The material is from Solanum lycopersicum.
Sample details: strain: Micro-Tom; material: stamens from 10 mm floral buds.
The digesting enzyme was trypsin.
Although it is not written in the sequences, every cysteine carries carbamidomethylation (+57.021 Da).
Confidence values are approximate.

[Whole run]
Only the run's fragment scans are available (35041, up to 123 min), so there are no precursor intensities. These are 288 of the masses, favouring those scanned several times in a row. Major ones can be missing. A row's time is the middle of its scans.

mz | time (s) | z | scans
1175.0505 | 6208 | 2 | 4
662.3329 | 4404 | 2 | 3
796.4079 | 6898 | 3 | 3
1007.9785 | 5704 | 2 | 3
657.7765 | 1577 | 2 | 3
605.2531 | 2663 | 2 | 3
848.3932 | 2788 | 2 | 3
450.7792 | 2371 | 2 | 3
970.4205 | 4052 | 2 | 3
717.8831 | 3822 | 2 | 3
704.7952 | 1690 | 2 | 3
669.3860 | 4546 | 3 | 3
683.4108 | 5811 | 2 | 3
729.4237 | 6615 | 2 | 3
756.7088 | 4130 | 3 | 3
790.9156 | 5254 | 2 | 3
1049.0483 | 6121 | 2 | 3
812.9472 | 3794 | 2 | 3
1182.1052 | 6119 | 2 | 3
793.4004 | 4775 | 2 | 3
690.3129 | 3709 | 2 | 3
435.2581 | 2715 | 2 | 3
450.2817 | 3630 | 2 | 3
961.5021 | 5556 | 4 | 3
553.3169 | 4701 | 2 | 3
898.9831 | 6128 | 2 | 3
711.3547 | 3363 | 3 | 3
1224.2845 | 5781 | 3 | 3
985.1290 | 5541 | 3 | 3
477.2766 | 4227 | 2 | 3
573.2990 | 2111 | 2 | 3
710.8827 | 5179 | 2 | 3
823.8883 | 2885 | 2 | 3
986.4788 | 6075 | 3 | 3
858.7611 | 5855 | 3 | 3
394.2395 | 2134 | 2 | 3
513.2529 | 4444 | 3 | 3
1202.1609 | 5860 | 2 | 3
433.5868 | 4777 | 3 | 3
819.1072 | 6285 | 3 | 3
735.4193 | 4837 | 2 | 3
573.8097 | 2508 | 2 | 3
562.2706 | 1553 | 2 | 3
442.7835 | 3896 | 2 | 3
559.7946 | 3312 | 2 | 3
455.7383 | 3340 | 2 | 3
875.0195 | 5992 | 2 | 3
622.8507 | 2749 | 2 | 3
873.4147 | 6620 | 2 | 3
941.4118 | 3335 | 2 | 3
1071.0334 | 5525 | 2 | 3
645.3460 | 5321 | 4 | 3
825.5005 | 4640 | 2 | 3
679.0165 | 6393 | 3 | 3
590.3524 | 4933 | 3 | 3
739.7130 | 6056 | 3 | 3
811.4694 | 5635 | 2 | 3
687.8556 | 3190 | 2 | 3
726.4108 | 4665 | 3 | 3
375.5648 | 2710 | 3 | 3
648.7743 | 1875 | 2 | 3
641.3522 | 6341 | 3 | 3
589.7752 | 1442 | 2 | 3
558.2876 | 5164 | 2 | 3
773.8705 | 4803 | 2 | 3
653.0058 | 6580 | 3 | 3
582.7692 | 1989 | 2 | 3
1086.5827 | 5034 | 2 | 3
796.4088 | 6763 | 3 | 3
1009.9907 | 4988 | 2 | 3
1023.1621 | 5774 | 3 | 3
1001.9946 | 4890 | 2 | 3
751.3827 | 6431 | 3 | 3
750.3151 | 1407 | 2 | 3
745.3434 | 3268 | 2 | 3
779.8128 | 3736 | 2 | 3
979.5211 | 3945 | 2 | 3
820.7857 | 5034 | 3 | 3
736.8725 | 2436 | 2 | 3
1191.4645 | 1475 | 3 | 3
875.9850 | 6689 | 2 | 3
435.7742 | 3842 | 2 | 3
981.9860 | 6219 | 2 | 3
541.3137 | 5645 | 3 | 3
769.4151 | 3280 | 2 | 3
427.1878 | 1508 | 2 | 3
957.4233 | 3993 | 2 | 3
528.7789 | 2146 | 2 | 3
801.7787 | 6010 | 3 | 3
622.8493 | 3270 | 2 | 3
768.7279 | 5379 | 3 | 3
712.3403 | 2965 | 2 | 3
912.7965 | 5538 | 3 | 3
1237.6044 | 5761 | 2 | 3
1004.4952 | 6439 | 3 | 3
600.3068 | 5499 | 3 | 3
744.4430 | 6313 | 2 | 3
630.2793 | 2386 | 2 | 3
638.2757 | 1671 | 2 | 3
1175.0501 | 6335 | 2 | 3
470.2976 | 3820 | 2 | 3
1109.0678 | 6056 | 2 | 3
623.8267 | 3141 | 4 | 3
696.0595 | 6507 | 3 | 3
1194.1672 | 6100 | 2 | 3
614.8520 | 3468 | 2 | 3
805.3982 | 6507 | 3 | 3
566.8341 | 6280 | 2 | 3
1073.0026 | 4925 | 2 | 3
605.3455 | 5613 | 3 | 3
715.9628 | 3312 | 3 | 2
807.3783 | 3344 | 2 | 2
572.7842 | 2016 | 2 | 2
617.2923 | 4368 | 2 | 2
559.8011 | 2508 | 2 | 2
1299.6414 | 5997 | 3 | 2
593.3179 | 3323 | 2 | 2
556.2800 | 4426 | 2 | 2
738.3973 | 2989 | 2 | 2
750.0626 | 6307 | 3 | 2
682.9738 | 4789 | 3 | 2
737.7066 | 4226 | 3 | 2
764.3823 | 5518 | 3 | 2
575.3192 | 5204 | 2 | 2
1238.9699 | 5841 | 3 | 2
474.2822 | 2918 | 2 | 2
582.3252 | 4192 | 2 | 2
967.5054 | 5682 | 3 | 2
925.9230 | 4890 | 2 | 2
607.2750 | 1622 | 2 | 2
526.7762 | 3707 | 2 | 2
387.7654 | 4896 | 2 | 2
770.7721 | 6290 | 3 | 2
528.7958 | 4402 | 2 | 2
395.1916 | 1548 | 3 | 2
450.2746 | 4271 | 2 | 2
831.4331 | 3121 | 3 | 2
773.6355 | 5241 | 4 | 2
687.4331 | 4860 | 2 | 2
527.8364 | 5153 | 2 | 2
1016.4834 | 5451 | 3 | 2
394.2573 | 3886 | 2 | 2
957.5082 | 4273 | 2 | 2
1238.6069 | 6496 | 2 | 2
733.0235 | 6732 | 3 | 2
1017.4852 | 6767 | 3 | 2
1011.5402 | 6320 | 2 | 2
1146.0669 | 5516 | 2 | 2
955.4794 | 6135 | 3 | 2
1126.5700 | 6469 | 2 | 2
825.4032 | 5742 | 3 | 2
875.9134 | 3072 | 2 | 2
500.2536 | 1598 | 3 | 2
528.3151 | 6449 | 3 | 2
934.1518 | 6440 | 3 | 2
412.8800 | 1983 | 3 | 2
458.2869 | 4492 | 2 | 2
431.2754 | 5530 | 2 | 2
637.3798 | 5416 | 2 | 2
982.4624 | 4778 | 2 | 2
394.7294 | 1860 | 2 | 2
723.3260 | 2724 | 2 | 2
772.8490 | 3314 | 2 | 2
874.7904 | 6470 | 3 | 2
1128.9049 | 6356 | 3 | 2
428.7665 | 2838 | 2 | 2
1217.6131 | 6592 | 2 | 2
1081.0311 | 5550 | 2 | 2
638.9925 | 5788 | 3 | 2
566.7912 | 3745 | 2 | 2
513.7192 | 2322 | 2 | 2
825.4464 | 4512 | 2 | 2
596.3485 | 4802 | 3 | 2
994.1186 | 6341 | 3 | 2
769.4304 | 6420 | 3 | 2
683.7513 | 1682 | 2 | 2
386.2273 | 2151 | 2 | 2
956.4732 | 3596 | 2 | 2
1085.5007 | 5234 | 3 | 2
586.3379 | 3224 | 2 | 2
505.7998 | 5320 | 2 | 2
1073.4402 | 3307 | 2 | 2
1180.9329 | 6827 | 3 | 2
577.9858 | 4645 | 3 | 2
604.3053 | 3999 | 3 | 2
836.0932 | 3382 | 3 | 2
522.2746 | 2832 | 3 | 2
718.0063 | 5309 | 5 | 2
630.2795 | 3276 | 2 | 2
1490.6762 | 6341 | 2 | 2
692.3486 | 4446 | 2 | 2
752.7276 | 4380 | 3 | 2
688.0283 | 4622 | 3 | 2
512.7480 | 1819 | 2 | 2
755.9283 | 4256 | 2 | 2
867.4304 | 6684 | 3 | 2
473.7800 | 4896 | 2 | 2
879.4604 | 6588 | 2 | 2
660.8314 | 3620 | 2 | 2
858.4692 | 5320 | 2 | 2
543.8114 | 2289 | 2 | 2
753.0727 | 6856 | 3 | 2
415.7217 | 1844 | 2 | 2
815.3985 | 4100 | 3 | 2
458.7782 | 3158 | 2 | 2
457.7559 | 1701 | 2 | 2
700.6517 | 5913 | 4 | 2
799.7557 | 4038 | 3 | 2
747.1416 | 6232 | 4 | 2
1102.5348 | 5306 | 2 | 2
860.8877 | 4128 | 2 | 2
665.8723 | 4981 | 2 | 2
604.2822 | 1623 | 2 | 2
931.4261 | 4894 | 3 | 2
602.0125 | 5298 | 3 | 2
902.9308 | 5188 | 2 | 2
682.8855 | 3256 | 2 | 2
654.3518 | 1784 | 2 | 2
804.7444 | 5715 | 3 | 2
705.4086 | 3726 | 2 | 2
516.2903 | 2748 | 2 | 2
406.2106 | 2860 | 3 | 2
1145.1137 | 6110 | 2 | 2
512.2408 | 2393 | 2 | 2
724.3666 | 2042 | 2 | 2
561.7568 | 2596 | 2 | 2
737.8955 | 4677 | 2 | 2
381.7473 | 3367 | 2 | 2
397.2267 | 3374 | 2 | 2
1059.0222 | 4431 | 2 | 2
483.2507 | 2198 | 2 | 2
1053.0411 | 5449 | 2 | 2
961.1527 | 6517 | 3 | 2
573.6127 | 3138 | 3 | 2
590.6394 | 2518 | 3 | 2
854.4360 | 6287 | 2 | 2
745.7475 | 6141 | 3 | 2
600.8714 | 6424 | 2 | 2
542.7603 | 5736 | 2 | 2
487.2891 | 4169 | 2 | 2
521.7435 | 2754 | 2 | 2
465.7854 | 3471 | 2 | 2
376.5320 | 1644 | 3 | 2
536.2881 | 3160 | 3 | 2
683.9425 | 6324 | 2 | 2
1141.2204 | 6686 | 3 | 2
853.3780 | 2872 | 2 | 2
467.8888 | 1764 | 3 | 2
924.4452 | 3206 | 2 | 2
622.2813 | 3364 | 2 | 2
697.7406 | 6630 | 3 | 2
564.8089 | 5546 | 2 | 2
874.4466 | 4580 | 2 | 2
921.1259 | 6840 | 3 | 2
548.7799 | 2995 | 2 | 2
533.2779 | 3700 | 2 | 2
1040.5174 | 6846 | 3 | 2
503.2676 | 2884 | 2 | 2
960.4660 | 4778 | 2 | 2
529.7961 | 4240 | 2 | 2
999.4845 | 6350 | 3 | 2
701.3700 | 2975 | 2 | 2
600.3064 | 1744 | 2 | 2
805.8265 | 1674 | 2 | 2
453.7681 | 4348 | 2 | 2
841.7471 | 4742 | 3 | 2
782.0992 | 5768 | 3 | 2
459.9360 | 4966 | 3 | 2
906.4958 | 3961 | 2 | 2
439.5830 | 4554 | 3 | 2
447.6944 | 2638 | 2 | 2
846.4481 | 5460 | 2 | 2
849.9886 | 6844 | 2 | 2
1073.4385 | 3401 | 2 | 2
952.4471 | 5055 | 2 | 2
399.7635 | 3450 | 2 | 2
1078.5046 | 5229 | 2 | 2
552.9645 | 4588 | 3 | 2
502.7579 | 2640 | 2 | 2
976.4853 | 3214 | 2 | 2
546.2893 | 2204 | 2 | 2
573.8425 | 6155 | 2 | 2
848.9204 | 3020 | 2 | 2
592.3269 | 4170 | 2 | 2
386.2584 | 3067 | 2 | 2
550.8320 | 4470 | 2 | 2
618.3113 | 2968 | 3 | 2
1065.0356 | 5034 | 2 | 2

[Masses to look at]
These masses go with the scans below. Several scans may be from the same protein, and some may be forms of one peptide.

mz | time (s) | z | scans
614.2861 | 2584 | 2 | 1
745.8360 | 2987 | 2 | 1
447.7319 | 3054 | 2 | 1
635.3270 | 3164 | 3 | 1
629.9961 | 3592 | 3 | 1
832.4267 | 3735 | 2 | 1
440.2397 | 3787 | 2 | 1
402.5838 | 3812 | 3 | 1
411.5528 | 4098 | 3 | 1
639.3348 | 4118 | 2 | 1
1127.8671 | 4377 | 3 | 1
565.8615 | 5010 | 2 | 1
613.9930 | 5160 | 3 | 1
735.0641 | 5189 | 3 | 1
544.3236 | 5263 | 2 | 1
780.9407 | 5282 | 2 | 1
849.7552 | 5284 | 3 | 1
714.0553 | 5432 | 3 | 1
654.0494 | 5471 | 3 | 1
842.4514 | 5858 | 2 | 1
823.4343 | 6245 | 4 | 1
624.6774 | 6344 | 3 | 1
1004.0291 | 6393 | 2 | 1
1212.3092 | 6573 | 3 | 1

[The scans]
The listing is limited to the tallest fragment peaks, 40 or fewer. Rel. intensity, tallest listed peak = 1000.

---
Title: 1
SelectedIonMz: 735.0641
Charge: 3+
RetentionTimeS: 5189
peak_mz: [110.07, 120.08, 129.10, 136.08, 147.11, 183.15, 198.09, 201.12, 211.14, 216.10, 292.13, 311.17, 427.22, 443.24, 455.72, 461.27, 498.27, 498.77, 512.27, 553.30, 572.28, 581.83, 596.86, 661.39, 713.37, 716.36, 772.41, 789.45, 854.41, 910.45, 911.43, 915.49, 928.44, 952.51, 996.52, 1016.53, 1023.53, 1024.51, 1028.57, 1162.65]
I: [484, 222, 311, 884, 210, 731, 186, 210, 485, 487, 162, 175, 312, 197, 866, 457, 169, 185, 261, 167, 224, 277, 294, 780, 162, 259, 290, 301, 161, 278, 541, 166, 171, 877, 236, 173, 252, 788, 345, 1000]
Top hit: QSLLEYHGIPIYQSISNLK
Certainty: very high, 99%
Interpreted peaks:
110.07 imm(H)
129.10 y1-H2O
136.08 imm(Y)
147.11 y1
183.15 int. IP-CO
198.09 b2-H2O
201.12 int. SL
211.14 int. IP
216.10 b2
292.13 int. YQ
311.17 b3-H2O
427.22 b7-H2O++
455.72 b8-H2O++
461.27 y4
512.27 b9-H2O++
553.30 b5-H2O
581.83 y10++
661.39 y6
716.36 b6-H2O
772.41 y7-NH3
789.45 y7
854.41 b7-NH3
910.45 b8-H2O
911.43 b8-NH3
952.51 y8
1023.53 b9-H2O
1024.51 b9-NH3
1162.65 y10

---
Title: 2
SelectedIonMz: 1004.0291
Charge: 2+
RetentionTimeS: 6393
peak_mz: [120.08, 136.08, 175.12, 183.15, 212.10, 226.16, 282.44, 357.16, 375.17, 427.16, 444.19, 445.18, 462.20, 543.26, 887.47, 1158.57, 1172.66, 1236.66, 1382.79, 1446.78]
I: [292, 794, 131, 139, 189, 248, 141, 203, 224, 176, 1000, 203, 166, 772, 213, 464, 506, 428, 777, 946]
Top hit: NPYSVPIPIM(+15.99)EIDYVLK
Certainty: high, 90%
Interpreted peaks:
136.08 imm(Y)
212.10 b2
357.16 b3-H2O
375.17 b3
444.19 b4-H2O
445.18 b4-NH3
462.20 b4
543.26 b5-H2O
1236.66 y10
1382.79 y12-CH4SO
1446.78 y12

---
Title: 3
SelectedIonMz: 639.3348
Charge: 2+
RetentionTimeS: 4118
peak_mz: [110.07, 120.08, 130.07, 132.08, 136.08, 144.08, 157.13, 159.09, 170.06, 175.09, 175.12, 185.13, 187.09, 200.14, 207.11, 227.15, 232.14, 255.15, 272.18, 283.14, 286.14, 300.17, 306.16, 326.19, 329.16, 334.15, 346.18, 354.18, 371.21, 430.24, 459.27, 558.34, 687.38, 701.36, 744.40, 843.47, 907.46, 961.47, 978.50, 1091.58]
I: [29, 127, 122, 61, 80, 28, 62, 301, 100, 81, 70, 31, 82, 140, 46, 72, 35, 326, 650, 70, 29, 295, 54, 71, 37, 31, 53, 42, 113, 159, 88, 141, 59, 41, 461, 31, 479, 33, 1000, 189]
Top hit: WLAYGEVINGR
Certainty: very high, 99%
Interpreted peaks:
136.08 imm(Y)
157.13 int. LA-CO
159.09 imm(W)
175.12 y1
185.13 int. LA
232.14 y2
272.18 a2
286.14 int. GEV
300.17 b2
329.16 y3-NH3
346.18 y3
371.21 b3
459.27 y4
558.34 y5
687.38 y6
744.40 y7
907.46 y8
961.47 y9-NH3
978.50 y9
1091.58 y10

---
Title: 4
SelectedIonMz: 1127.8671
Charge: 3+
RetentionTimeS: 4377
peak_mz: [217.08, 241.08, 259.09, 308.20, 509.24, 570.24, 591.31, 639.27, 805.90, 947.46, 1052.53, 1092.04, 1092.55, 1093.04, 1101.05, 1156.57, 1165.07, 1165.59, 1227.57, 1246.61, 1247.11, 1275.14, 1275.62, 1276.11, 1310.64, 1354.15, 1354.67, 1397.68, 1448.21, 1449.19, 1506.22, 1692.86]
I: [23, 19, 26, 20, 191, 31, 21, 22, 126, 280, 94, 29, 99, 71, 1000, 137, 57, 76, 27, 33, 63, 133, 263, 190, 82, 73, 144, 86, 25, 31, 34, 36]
Top hit: EELDTSSAGYQPPIPADQVRPLTEYDYGGGR
Certainty: high, 90%
Interpreted peaks:
217.08 int. DT
241.08 b2-H2O
259.09 b2
308.20 int. PPI
509.24 y5
570.24 b5-H2O
805.90 y14++
947.46 y17++
1052.53 y19++
1092.04 y20-H2O++
1101.05 y20++
1156.57 y21-NH3++
1227.57 y11
1246.61 y22++
1247.11 y22++ M+1
1310.64 y24++
1354.15 y25++
1354.67 y25++ M+1
1397.68 y26++
1448.21 y27++

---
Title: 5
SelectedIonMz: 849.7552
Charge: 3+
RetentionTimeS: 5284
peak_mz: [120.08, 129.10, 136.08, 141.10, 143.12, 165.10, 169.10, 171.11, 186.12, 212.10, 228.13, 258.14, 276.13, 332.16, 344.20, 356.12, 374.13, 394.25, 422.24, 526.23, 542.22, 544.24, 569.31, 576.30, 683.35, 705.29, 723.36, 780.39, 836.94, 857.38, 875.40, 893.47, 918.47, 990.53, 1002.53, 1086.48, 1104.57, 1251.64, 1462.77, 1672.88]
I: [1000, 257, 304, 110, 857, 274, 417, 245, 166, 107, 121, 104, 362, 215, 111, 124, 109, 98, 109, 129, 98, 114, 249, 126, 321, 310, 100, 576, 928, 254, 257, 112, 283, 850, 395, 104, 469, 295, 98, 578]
Top hit: GLGGSGDPAYPGGPLFNPLGFGKDEK
Certainty: very high, 99%
Interpreted peaks:
120.08 imm(F)
129.10 y1-H2O
136.08 imm(Y)
141.10 int. PA-CO
143.12 a2
169.10 int. PA
171.11 b2
186.12 int. GK
212.10 int. NP
228.13 b3
258.14 y2-H2O
332.16 int. PAY
422.24 int. PGGPL
526.23 b7-H2O
544.24 b7
569.31 int. PLFNP
576.30 y5
723.36 y6
780.39 y7
836.94 y16++
857.38 b10-H2O
893.47 y8
918.47 y17++
990.53 y9
1002.53 y19++
1086.48 b13
1104.57 y10
1251.64 y11
1672.88 y16

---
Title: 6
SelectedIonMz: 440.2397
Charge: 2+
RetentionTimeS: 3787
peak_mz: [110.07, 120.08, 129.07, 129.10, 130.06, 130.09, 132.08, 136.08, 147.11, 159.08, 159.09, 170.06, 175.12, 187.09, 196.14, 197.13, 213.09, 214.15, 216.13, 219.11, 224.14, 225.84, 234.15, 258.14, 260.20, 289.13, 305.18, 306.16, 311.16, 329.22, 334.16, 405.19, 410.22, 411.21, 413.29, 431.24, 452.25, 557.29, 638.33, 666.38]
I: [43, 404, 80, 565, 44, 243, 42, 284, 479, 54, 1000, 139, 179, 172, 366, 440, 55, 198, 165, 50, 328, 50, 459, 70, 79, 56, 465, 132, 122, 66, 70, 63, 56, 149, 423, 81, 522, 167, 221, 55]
Top hit: QLWFASK
Certainty: high, 95%
Interpreted peaks:
120.08 imm(F)
129.10 y1-H2O
130.09 y1-NH3
147.11 y1
159.08 int. AS
159.09 imm(W)
214.15 a2
216.13 y2-H2O
219.11 int. FA
224.14 b2-H2O
234.15 y2
305.18 y3
306.16 int. WF-CO
311.16 y5-NH3++
334.16 int. WF
405.19 int. WFA
410.22 b3-H2O
411.21 b3-NH3
431.24 precursor-H2O++
452.25 y4
557.29 b4-H2O
638.33 y5

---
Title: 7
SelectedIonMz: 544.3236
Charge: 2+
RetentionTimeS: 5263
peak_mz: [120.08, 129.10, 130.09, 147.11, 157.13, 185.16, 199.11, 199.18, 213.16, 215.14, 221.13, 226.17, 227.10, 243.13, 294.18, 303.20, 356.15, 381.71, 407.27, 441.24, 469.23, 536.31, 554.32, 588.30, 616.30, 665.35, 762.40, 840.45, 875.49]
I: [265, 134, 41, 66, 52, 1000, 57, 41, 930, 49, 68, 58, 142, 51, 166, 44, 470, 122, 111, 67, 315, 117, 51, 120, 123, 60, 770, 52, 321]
Top hit: VLLPEELFK
Certainty: very high, 99%
Interpreted peaks:
120.08 imm(F)
129.10 y1-H2O
130.09 y1-NH3
147.11 y1
185.16 a2
199.11 int. PE-CO
213.16 b2
215.14 int. EL-CO
227.10 int. PE
243.13 int. EL
294.18 y2
356.15 int. PEE
381.71 y6++
407.27 y3
469.23 int. LPEE
536.31 y4
616.30 int. PEELF
665.35 y5
762.40 y6
875.49 y7

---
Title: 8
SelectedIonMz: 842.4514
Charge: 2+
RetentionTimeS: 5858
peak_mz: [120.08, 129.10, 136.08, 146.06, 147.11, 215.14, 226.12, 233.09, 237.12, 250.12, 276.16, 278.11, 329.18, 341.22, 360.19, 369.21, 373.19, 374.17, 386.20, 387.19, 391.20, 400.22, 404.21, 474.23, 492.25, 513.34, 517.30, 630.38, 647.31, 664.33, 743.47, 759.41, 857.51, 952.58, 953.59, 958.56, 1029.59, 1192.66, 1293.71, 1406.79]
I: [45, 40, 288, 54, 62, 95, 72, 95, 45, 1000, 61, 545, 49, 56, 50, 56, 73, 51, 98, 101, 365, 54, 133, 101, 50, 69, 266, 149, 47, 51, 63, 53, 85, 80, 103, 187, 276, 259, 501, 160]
Top hit: NYITYATNLLLQEK
Certainty: very high, 99%
Interpreted peaks:
129.10 y1-H2O
136.08 imm(Y)
147.11 y1
215.14 int. IT
250.12 a2
276.16 y2
278.11 b2
329.18 int. TNL
341.22 int. NLL
373.19 b3-H2O
374.17 b3-NH3
386.20 y3-H2O
387.19 y3-NH3
391.20 b3
400.22 int. ATNL
404.21 y3
474.23 b4-H2O
492.25 b4
517.30 y4
630.38 y5
743.47 y6
857.51 y7
958.56 y8
1029.59 y9
1192.66 y10
1293.71 y11
1406.79 y12

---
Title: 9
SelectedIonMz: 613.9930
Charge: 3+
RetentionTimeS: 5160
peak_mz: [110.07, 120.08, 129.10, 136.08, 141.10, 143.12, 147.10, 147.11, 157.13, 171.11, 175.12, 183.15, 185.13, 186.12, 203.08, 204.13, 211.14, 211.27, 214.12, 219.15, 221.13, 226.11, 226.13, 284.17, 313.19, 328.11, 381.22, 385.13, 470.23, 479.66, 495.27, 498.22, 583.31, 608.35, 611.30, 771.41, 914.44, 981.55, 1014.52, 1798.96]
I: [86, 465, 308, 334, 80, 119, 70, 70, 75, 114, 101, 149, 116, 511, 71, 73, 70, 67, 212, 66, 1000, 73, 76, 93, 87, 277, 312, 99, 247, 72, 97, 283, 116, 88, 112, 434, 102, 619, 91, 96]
Top hit: TFPDDGLLPIYINPHK
Certainty: high, 90%
Interpreted peaks:
110.07 imm(H)
120.08 imm(F)
129.10 y1-H2O
136.08 imm(Y)
143.12 int. GL-CO
147.11 y1
171.11 int. GL
183.15 int. LP-CO
211.14 int. LP
221.13 a2
284.17 y2
328.11 int. PDD
381.22 y3
385.13 int. PDDG
495.27 y4
498.22 int. PDDGL
608.35 y5
611.30 int. PDDGLL
771.41 y6
981.55 y8

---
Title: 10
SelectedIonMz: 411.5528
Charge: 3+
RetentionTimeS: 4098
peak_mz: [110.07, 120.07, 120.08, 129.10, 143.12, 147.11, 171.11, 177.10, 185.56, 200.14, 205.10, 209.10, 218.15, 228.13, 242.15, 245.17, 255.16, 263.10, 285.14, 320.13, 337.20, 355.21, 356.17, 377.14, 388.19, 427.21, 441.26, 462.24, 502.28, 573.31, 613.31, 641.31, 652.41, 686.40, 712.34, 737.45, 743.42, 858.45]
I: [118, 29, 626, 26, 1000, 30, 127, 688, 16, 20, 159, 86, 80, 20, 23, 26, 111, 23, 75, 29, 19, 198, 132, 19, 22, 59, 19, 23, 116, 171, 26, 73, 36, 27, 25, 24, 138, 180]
Top hit: GIGFDGLAFHAK
Certainty: very high, 99%
Interpreted peaks:
110.07 imm(H)
120.08 imm(F)
129.10 y1-H2O
143.12 a2
147.11 y1
171.11 b2
177.10 int. GF-CO
200.14 a3
205.10 int. GF
209.10 int. HA
218.15 y2
228.13 b3
242.15 int. GLA
263.10 int. FD
285.14 int. FH
320.13 int. GFD
337.20 y3-H2O
355.21 y3
356.17 int. AFH
377.14 int. GFDG
427.21 int. AFHA
502.28 y4
573.31 y5
686.40 y6
743.42 y7
858.45 y8

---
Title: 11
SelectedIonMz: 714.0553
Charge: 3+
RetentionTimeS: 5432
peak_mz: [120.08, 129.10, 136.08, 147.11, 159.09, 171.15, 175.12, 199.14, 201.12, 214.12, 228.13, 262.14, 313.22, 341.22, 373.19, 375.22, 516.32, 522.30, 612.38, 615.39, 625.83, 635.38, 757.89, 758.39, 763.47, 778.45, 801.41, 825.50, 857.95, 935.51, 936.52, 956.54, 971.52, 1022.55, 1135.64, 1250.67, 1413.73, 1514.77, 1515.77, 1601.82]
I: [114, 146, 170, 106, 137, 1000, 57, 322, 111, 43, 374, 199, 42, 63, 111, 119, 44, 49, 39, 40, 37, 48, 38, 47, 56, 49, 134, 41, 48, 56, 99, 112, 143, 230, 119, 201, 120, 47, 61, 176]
Top hit: VVGGLLSTYDLSGDKLFLDK
Certainty: very high, 99%
Interpreted peaks:
120.08 imm(F)
129.10 y1-H2O
136.08 imm(Y)
147.11 y1
171.15 a2
199.14 b2
201.12 int. LS
214.12 int. VGG
228.13 int. GGL
262.14 y2
341.22 int. GGLL
375.22 y3
522.30 y4
625.83 y11++
635.38 y5
757.89 y13++
758.39 y13++ M+1
763.47 y6
801.41 y14++
857.95 y15++
935.51 y8
971.52 y18++
1022.55 y9
1135.64 y10
1250.67 y11
1413.73 y12
1514.77 y13
1515.77 y13 M+1
1601.82 y14

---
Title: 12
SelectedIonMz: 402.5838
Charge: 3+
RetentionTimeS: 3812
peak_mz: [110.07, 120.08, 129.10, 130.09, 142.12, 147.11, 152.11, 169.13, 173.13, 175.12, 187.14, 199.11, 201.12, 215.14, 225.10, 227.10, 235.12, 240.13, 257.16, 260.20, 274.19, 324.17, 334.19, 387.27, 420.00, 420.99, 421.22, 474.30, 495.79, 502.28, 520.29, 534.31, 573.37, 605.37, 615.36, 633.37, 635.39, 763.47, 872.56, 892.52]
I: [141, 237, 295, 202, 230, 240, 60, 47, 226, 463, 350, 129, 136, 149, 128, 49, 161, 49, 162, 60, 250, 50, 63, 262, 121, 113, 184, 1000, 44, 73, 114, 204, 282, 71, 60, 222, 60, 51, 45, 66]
Top hit: VPHSVLVSLVR
Certainty: very high, 99%
Interpreted peaks:
110.07 imm(H)
169.13 a2
173.13 int. SL-CO
175.12 y1
201.12 int. SL
225.10 int. HS
235.12 int. PH
257.16 y2-NH3
274.19 y2
324.17 int. HSV
334.19 b3
387.27 y3
421.22 b4
474.30 y4
502.28 b5-H2O
534.31 int. PHSVL
573.37 y5
615.36 b6-H2O
633.37 b6
872.56 y8

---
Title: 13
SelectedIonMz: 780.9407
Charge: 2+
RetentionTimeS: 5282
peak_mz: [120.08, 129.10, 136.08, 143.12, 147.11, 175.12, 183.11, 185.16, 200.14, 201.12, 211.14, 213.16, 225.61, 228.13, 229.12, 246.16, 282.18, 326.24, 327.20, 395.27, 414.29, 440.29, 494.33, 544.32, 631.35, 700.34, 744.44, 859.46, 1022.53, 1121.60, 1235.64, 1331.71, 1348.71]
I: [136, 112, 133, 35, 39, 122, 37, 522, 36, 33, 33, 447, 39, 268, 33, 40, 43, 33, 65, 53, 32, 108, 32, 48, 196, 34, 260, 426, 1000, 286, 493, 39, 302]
Top hit: VILNVYDLSQGLAR
Certainty: very high, 99%
Interpreted peaks:
136.08 imm(Y)
175.12 y1
183.11 int. LS-H2O
185.16 a2
200.14 int. LN-CO
201.12 int. LS
213.16 b2
228.13 int. LN
229.12 int. DL
246.16 y2
326.24 b3
327.20 int. LNV
440.29 b4
544.32 y5
631.35 y6
744.44 y7
859.46 y8
1022.53 y9
1121.60 y10
1235.64 y11
1331.71 y12-NH3
1348.71 y12

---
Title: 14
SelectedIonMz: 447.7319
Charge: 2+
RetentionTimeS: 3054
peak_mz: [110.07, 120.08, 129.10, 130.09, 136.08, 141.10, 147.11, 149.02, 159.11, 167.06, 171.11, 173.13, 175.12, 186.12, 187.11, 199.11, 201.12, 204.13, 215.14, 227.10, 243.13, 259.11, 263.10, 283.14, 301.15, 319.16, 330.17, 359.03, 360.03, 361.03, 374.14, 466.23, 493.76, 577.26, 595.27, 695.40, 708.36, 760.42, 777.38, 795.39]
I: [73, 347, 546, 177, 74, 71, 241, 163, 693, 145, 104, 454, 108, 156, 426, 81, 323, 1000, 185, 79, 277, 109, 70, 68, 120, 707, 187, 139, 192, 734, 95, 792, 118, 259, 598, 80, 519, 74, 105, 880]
Top hit: VSLEFDGK
Certainty: very high, 99%
Interpreted peaks:
120.08 imm(F)
129.10 y1-H2O
130.09 y1-NH3
147.11 y1
159.11 a2
173.13 int. SL-CO
186.12 y2-H2O
187.11 b2
201.12 int. SL
204.13 y2
215.14 int. LE-CO
243.13 int. LE
263.10 int. FD
301.15 y3-H2O
319.16 y3
330.17 int. SLE
466.23 y4
577.26 y5-H2O
595.27 y5
708.36 y6
777.38 y7-H2O
795.39 y7

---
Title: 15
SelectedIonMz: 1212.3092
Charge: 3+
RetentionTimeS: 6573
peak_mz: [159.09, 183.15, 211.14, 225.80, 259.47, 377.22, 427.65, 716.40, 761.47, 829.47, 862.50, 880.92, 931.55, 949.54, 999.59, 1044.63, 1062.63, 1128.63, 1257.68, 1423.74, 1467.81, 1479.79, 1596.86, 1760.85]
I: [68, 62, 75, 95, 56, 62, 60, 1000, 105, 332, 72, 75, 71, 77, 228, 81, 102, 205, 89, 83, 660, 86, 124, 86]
Top hit: IVGLHQITSIGSTDITDTWEPLEEGLLPLETTR
Certainty: high, 90%
Interpreted peaks:
159.09 imm(W)
183.15 int. PL-CO
211.14 int. PL
377.22 y3
716.40 y6
761.47 b7
829.47 y7
862.50 b8
931.55 b9-H2O
949.54 b9
999.59 y9
1044.63 b10-H2O
1062.63 b10
1128.63 y10
1257.68 y11
1467.81 y13
1596.86 y14

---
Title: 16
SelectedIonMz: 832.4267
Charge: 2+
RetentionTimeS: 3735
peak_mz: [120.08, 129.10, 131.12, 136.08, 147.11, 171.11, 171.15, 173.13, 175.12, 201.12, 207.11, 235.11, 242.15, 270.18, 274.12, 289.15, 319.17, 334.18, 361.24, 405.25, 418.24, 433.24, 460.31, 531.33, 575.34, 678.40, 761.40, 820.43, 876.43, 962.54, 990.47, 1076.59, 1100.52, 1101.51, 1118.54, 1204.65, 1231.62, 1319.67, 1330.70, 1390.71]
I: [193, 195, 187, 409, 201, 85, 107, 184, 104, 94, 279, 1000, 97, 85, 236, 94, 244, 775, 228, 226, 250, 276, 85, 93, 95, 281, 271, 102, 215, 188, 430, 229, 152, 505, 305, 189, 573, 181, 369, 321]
Top hit: YAVVIQNDGEDVTIK
Certainty: very high, 99%
Interpreted peaks:
129.10 y1-H2O
136.08 imm(Y)
147.11 y1
171.11 int. AV
173.13 int. VT-CO
201.12 int. VT
207.11 a2
235.11 b2
242.15 int. IQ
270.18 int. AVV
334.18 b3
361.24 y3
405.25 a4
433.24 b4
460.31 y4
575.34 y5
761.40 y7
876.43 y8
990.47 y9
1100.52 y10-H2O
1101.51 y10-NH3
1118.54 y10
1231.62 y11
1330.70 y12

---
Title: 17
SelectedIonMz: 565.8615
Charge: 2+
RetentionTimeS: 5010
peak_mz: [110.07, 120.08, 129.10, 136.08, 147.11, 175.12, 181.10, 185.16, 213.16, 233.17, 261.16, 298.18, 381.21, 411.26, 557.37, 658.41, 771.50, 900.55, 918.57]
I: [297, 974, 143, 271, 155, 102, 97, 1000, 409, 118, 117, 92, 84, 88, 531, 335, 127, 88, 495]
Top hit: LVFLTPTVIK
Certainty: high, 95%
Interpreted peaks:
120.08 imm(F)
129.10 y1-H2O
147.11 y1
185.16 a2
213.16 b2
233.17 int. FL-CO
261.16 int. FL
298.18 int. PTV
411.26 int. PTVI
557.37 y5
658.41 y6
771.50 y7
918.57 y8

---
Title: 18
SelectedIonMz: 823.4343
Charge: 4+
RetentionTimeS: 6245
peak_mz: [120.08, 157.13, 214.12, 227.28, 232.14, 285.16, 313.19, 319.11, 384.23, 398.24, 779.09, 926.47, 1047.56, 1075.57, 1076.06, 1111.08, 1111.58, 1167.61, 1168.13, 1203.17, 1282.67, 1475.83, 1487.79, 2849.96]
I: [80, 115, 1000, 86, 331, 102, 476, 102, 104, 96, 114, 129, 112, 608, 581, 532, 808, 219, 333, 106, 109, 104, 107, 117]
Top hit: VNVALACSAALAGAAVLNHAEVVSLLKDEGDGR
Certainty: high, 90%
Interpreted peaks:
214.12 b2
232.14 y2
285.16 int. NVA
313.19 b3
319.11 int. ACS
384.23 b4
398.24 int. NVAL
926.47 y17++
1075.57 y21++
1111.08 y22++
1111.58 y22++ M+1
1167.61 y23++
1487.79 y14

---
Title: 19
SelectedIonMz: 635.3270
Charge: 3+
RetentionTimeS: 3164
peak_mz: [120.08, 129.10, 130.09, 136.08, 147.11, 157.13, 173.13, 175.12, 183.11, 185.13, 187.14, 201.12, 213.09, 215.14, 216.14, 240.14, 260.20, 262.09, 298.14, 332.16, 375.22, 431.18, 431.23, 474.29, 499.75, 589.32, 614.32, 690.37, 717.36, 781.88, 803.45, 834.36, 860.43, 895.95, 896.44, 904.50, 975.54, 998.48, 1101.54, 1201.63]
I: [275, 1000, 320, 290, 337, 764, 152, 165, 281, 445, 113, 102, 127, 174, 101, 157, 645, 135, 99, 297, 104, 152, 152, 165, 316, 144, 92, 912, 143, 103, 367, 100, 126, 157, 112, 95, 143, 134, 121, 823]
Top hit: IANM(+15.99)EKPEATITDVDLK
Certainty: very high, 99%
Interpreted peaks:
129.10 y1-H2O
130.09 y1-NH3
147.11 y1
157.13 a2
185.13 b2
187.14 int. TI-CO
215.14 int. TI
260.20 y2
262.09 int. NM(+15.99)
298.14 int. PEA
375.22 y3
431.18 int. TDVD
474.29 y4
589.32 y5
690.37 y6
803.45 y7
860.43 y15++
895.95 y16++
904.50 y8
975.54 y9
1101.54 b10
1201.63 y11

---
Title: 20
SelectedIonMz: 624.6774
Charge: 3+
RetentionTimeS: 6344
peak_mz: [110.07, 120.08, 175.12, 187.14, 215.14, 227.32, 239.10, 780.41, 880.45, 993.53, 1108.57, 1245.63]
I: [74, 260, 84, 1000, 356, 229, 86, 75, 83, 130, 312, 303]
Top hit: TLVSLLHDLQSTEIFR
Certainty: high, 90%
Interpreted peaks:
110.07 imm(H)
120.08 imm(F)
175.12 y1
187.14 a2
215.14 b2
880.45 y7
993.53 y8
1108.57 y9
1245.63 y10

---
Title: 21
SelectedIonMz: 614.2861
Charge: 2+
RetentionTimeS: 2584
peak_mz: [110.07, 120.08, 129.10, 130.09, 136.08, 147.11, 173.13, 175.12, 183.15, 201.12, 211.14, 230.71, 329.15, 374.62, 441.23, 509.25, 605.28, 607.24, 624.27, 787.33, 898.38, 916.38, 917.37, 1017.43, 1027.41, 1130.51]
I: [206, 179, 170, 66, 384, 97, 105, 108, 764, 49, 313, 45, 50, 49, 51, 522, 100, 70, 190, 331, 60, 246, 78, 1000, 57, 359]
Top hit: PLTEYDYGGGR
Certainty: very high, 99%
Interpreted peaks:
136.08 imm(Y)
175.12 y1
183.15 a2
211.14 b2
329.15 y4-NH3
441.23 b4
509.25 y5
605.28 precursor-H2O++
624.27 y6
787.33 y7
916.38 y8
1017.43 y9
1130.51 y10

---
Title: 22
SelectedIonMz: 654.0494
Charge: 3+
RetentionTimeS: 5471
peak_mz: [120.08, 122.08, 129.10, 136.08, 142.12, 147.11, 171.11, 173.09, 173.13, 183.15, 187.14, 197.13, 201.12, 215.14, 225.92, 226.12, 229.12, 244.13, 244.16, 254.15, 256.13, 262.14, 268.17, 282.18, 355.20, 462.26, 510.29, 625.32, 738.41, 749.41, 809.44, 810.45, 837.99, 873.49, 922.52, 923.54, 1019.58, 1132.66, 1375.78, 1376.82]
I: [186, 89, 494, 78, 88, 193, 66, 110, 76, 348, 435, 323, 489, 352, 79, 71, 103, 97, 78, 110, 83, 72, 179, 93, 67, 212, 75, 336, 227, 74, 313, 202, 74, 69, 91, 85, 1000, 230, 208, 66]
Top hit: ITATVVDKLPLAIYSLDK
Certainty: very high, 99%
Interpreted peaks:
129.10 y1-H2O
136.08 imm(Y)
147.11 y1
173.09 int. TA
173.13 int. TV-CO
187.14 a2
197.13 b2-H2O
201.12 int. TV
215.14 b2
229.12 int. LD
244.13 y2-H2O
262.14 y2
268.17 b3-H2O
282.18 int. PLA
462.26 y4
510.29 y9++
625.32 y5
738.41 y6
809.44 y7
837.99 y15++
922.52 y8
1019.58 y9
1132.66 y10
1375.78 y12

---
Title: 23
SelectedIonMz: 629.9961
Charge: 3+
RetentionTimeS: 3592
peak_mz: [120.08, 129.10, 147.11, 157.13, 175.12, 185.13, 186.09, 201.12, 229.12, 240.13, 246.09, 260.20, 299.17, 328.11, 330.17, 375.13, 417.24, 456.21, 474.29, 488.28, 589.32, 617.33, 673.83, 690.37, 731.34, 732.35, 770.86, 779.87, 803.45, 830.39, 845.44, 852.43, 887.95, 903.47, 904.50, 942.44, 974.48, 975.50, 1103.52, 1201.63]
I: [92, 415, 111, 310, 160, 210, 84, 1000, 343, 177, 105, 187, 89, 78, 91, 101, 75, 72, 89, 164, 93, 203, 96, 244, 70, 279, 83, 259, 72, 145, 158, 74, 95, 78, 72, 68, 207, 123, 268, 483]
Relative to scan 19, this peptide measures about 15.99 Da lighter. Recurring here: that scan's y1, y2, y4, y5, y6, y7, y8 and y11. Shifted by that mass, divided by the ion's charge: scan 19's y15++ to 852.43, y16++ to 887.95.
Top hit: IANMEKPEATITDVDLK
Certainty: very high, 99%
Interpreted peaks:
129.10 y1-H2O
147.11 y1
157.13 a2
185.13 b2
260.20 y2
299.17 b3
375.13 int. NME
474.29 y4
589.32 y5
690.37 y6
803.45 y7
852.43 y15++
887.95 y16++
904.50 y8
1201.63 y11
Probable second peptide in the scan: DITPDDKEELDEALER, charge 3, m/z 629.96; its peaks: y1 175.12, b2 229.12, b3 330.17, y3 417.24, y4 488.28, y5 617.33, y6 732.35, y7 845.44, y8 974.48, y9 1103.52

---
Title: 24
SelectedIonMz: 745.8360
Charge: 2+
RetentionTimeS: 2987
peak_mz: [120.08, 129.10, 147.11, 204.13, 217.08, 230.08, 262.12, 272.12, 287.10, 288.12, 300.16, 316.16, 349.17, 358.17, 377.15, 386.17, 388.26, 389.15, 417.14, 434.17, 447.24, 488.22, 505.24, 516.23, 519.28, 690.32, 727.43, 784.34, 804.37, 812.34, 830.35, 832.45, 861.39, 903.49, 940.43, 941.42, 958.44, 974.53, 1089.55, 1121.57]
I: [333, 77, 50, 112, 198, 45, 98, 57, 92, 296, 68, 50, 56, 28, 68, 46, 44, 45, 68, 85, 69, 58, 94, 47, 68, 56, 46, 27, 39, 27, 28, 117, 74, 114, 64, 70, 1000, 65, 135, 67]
Top hit: FNDGVPGNGGEGGWK
Certainty: very high, 99%
Interpreted peaks:
120.08 imm(F)
129.10 y1-H2O
147.11 y1
230.08 int. ND
262.12 b2
272.12 int. DGV
287.10 int. NDG
316.16 y2-NH3
377.15 b3
386.17 int. NDGV
417.14 b4-NH3
434.17 b4
447.24 y4
690.32 y7
804.37 y8
861.39 y9
940.43 y10-H2O
941.42 y10-NH3
958.44 y10
Probable second peptide in the scan: TDALDAAGNTTAAIGK, charge 2, m/z 745.38; its peaks: y2 204.13, b2 217.08, b3 288.12, y4 388.26, b5 516.23, y9 832.45, y10 903.49, y11 974.53, y12 1089.55

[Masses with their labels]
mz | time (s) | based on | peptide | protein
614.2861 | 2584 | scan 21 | PLTEYDYGGGR | DNA/RNA-binding protein Alba-like domain-containing protein (A0A3Q7G3X9)
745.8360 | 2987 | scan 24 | FNDGVPGNGGEGGWK | DNA/RNA-binding protein Alba-like domain-containing protein (A0A3Q7G3X9)
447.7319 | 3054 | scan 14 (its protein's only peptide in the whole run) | VSLEFDGK | Uncharacterized protein (A0A3Q7HYF8) (rests on one peptide)
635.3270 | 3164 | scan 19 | IANM(+15.99)EKPEATITDVDLK | LEA14
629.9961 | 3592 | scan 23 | IANMEKPEATITDVDLK | LEA14
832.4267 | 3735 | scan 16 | YAVVIQNDGEDVTIK | FAS1 domain-containing protein (A0A3Q7HFX0)
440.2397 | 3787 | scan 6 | QLWFASK | CAB8
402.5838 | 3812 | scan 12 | VPHSVLVSLVR | LEA14
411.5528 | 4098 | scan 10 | GIGFDGLAFHAK | LEA14
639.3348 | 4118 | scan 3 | WLAYGEVINGR | CAB8
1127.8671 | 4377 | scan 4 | EELDTSSAGYQPPIPADQVRPLTEYDYGGGR | DNA/RNA-binding protein Alba-like domain-containing protein (A0A3Q7G3X9)
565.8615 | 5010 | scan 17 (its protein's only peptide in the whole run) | LVFLTPTVIK | Peptidase M1 leukotriene A4 hydrolase/aminopeptidase C-terminal domain-containing protein (A0A3Q7G0U4) (rests on one peptide)
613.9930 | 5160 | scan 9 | TFPDDGLLPIYINPHK | alpha-1,2-Mannosidase (A0A3Q7GMJ6)
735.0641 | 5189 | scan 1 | QSLLEYHGIPIYQSISNLK | FAS1 domain-containing protein (A0A3Q7HFX0)
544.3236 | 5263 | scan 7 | VLLPEELFK | FAS1 domain-containing protein (A0A3Q7HFX0)
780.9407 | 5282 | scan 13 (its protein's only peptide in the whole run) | VILNVYDLSQGLAR | PPPDE domain-containing protein (A0A3Q7I303) (rests on one peptide)
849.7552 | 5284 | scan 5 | GLGGSGDPAYPGGPLFNPLGFGKDEK | CAB8
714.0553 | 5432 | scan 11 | VVGGLLSTYDLSGDKLFLDK | alpha-1,2-Mannosidase (A0A3Q7GMJ6)
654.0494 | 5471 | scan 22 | ITATVVDKLPLAIYSLDK | FAS1 domain-containing protein (A0A3Q7HFX0)
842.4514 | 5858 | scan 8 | NYITYATNLLLQEK | DNA/RNA-binding protein Alba-like domain-containing protein (A0A3Q7G3X9)
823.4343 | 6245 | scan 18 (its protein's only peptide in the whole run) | VNVALACSAALAGAAVLNHAEVVSLLKDEGDGR | Glycerol-3-phosphate dehydrogenase (A0A3Q7IQC3) (rests on one peptide)
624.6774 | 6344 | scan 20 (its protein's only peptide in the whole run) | TLVSLLHDLQSTEIFR | LRRK2 ARM repeat domain-containing protein (A0A3Q7JME2) (rests on one peptide)
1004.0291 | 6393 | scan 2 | NPYSVPIPIM(+15.99)EIDYVLK | LEA14
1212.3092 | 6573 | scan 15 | IVGLHQITSIGSTDITDTWEPLEEGLLPLETTR | DNA/RNA-binding protein Alba-like domain-containing protein (A0A3Q7G3X9)

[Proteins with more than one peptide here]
- Scans 1, 7, 16 and 22: 4 peptides of FAS1 domain-containing protein (LOC101255812, A0A3Q7HFX0). These scans cover residues 249-267, 284-298 and 306-332 of its 411 residues.
- Scans 2, 10, 12, 19 and 23: 4 peptides of Late embryogenesis (Lea)-like protein (LEA14, Q40159). These scans cover residues 15-43, 48-64 and 95-105 of its 174 residues.
- Scans 3, 5 and 6: 3 peptides of Chlorophyll a-b binding protein 8, chloroplastic (CAB8, P27522). These scans cover residues 54-60, 95-105 and 191-216 of its 273 residues.
- Scans 4, 8, 15, 21 and 24: 5 peptides of DNA/RNA-binding protein Alba-like domain-containing protein (A0A3Q7G3X9). These scans cover residues 31-44, 72-104 and 116-161 of its 206 residues.
- Scans 9 and 11: 2 peptides of alpha-1,2-Mannosidase (LOC101264908, A0A3Q7GMJ6). These scans cover residues 193-212 and 290-305 of its 579 residues.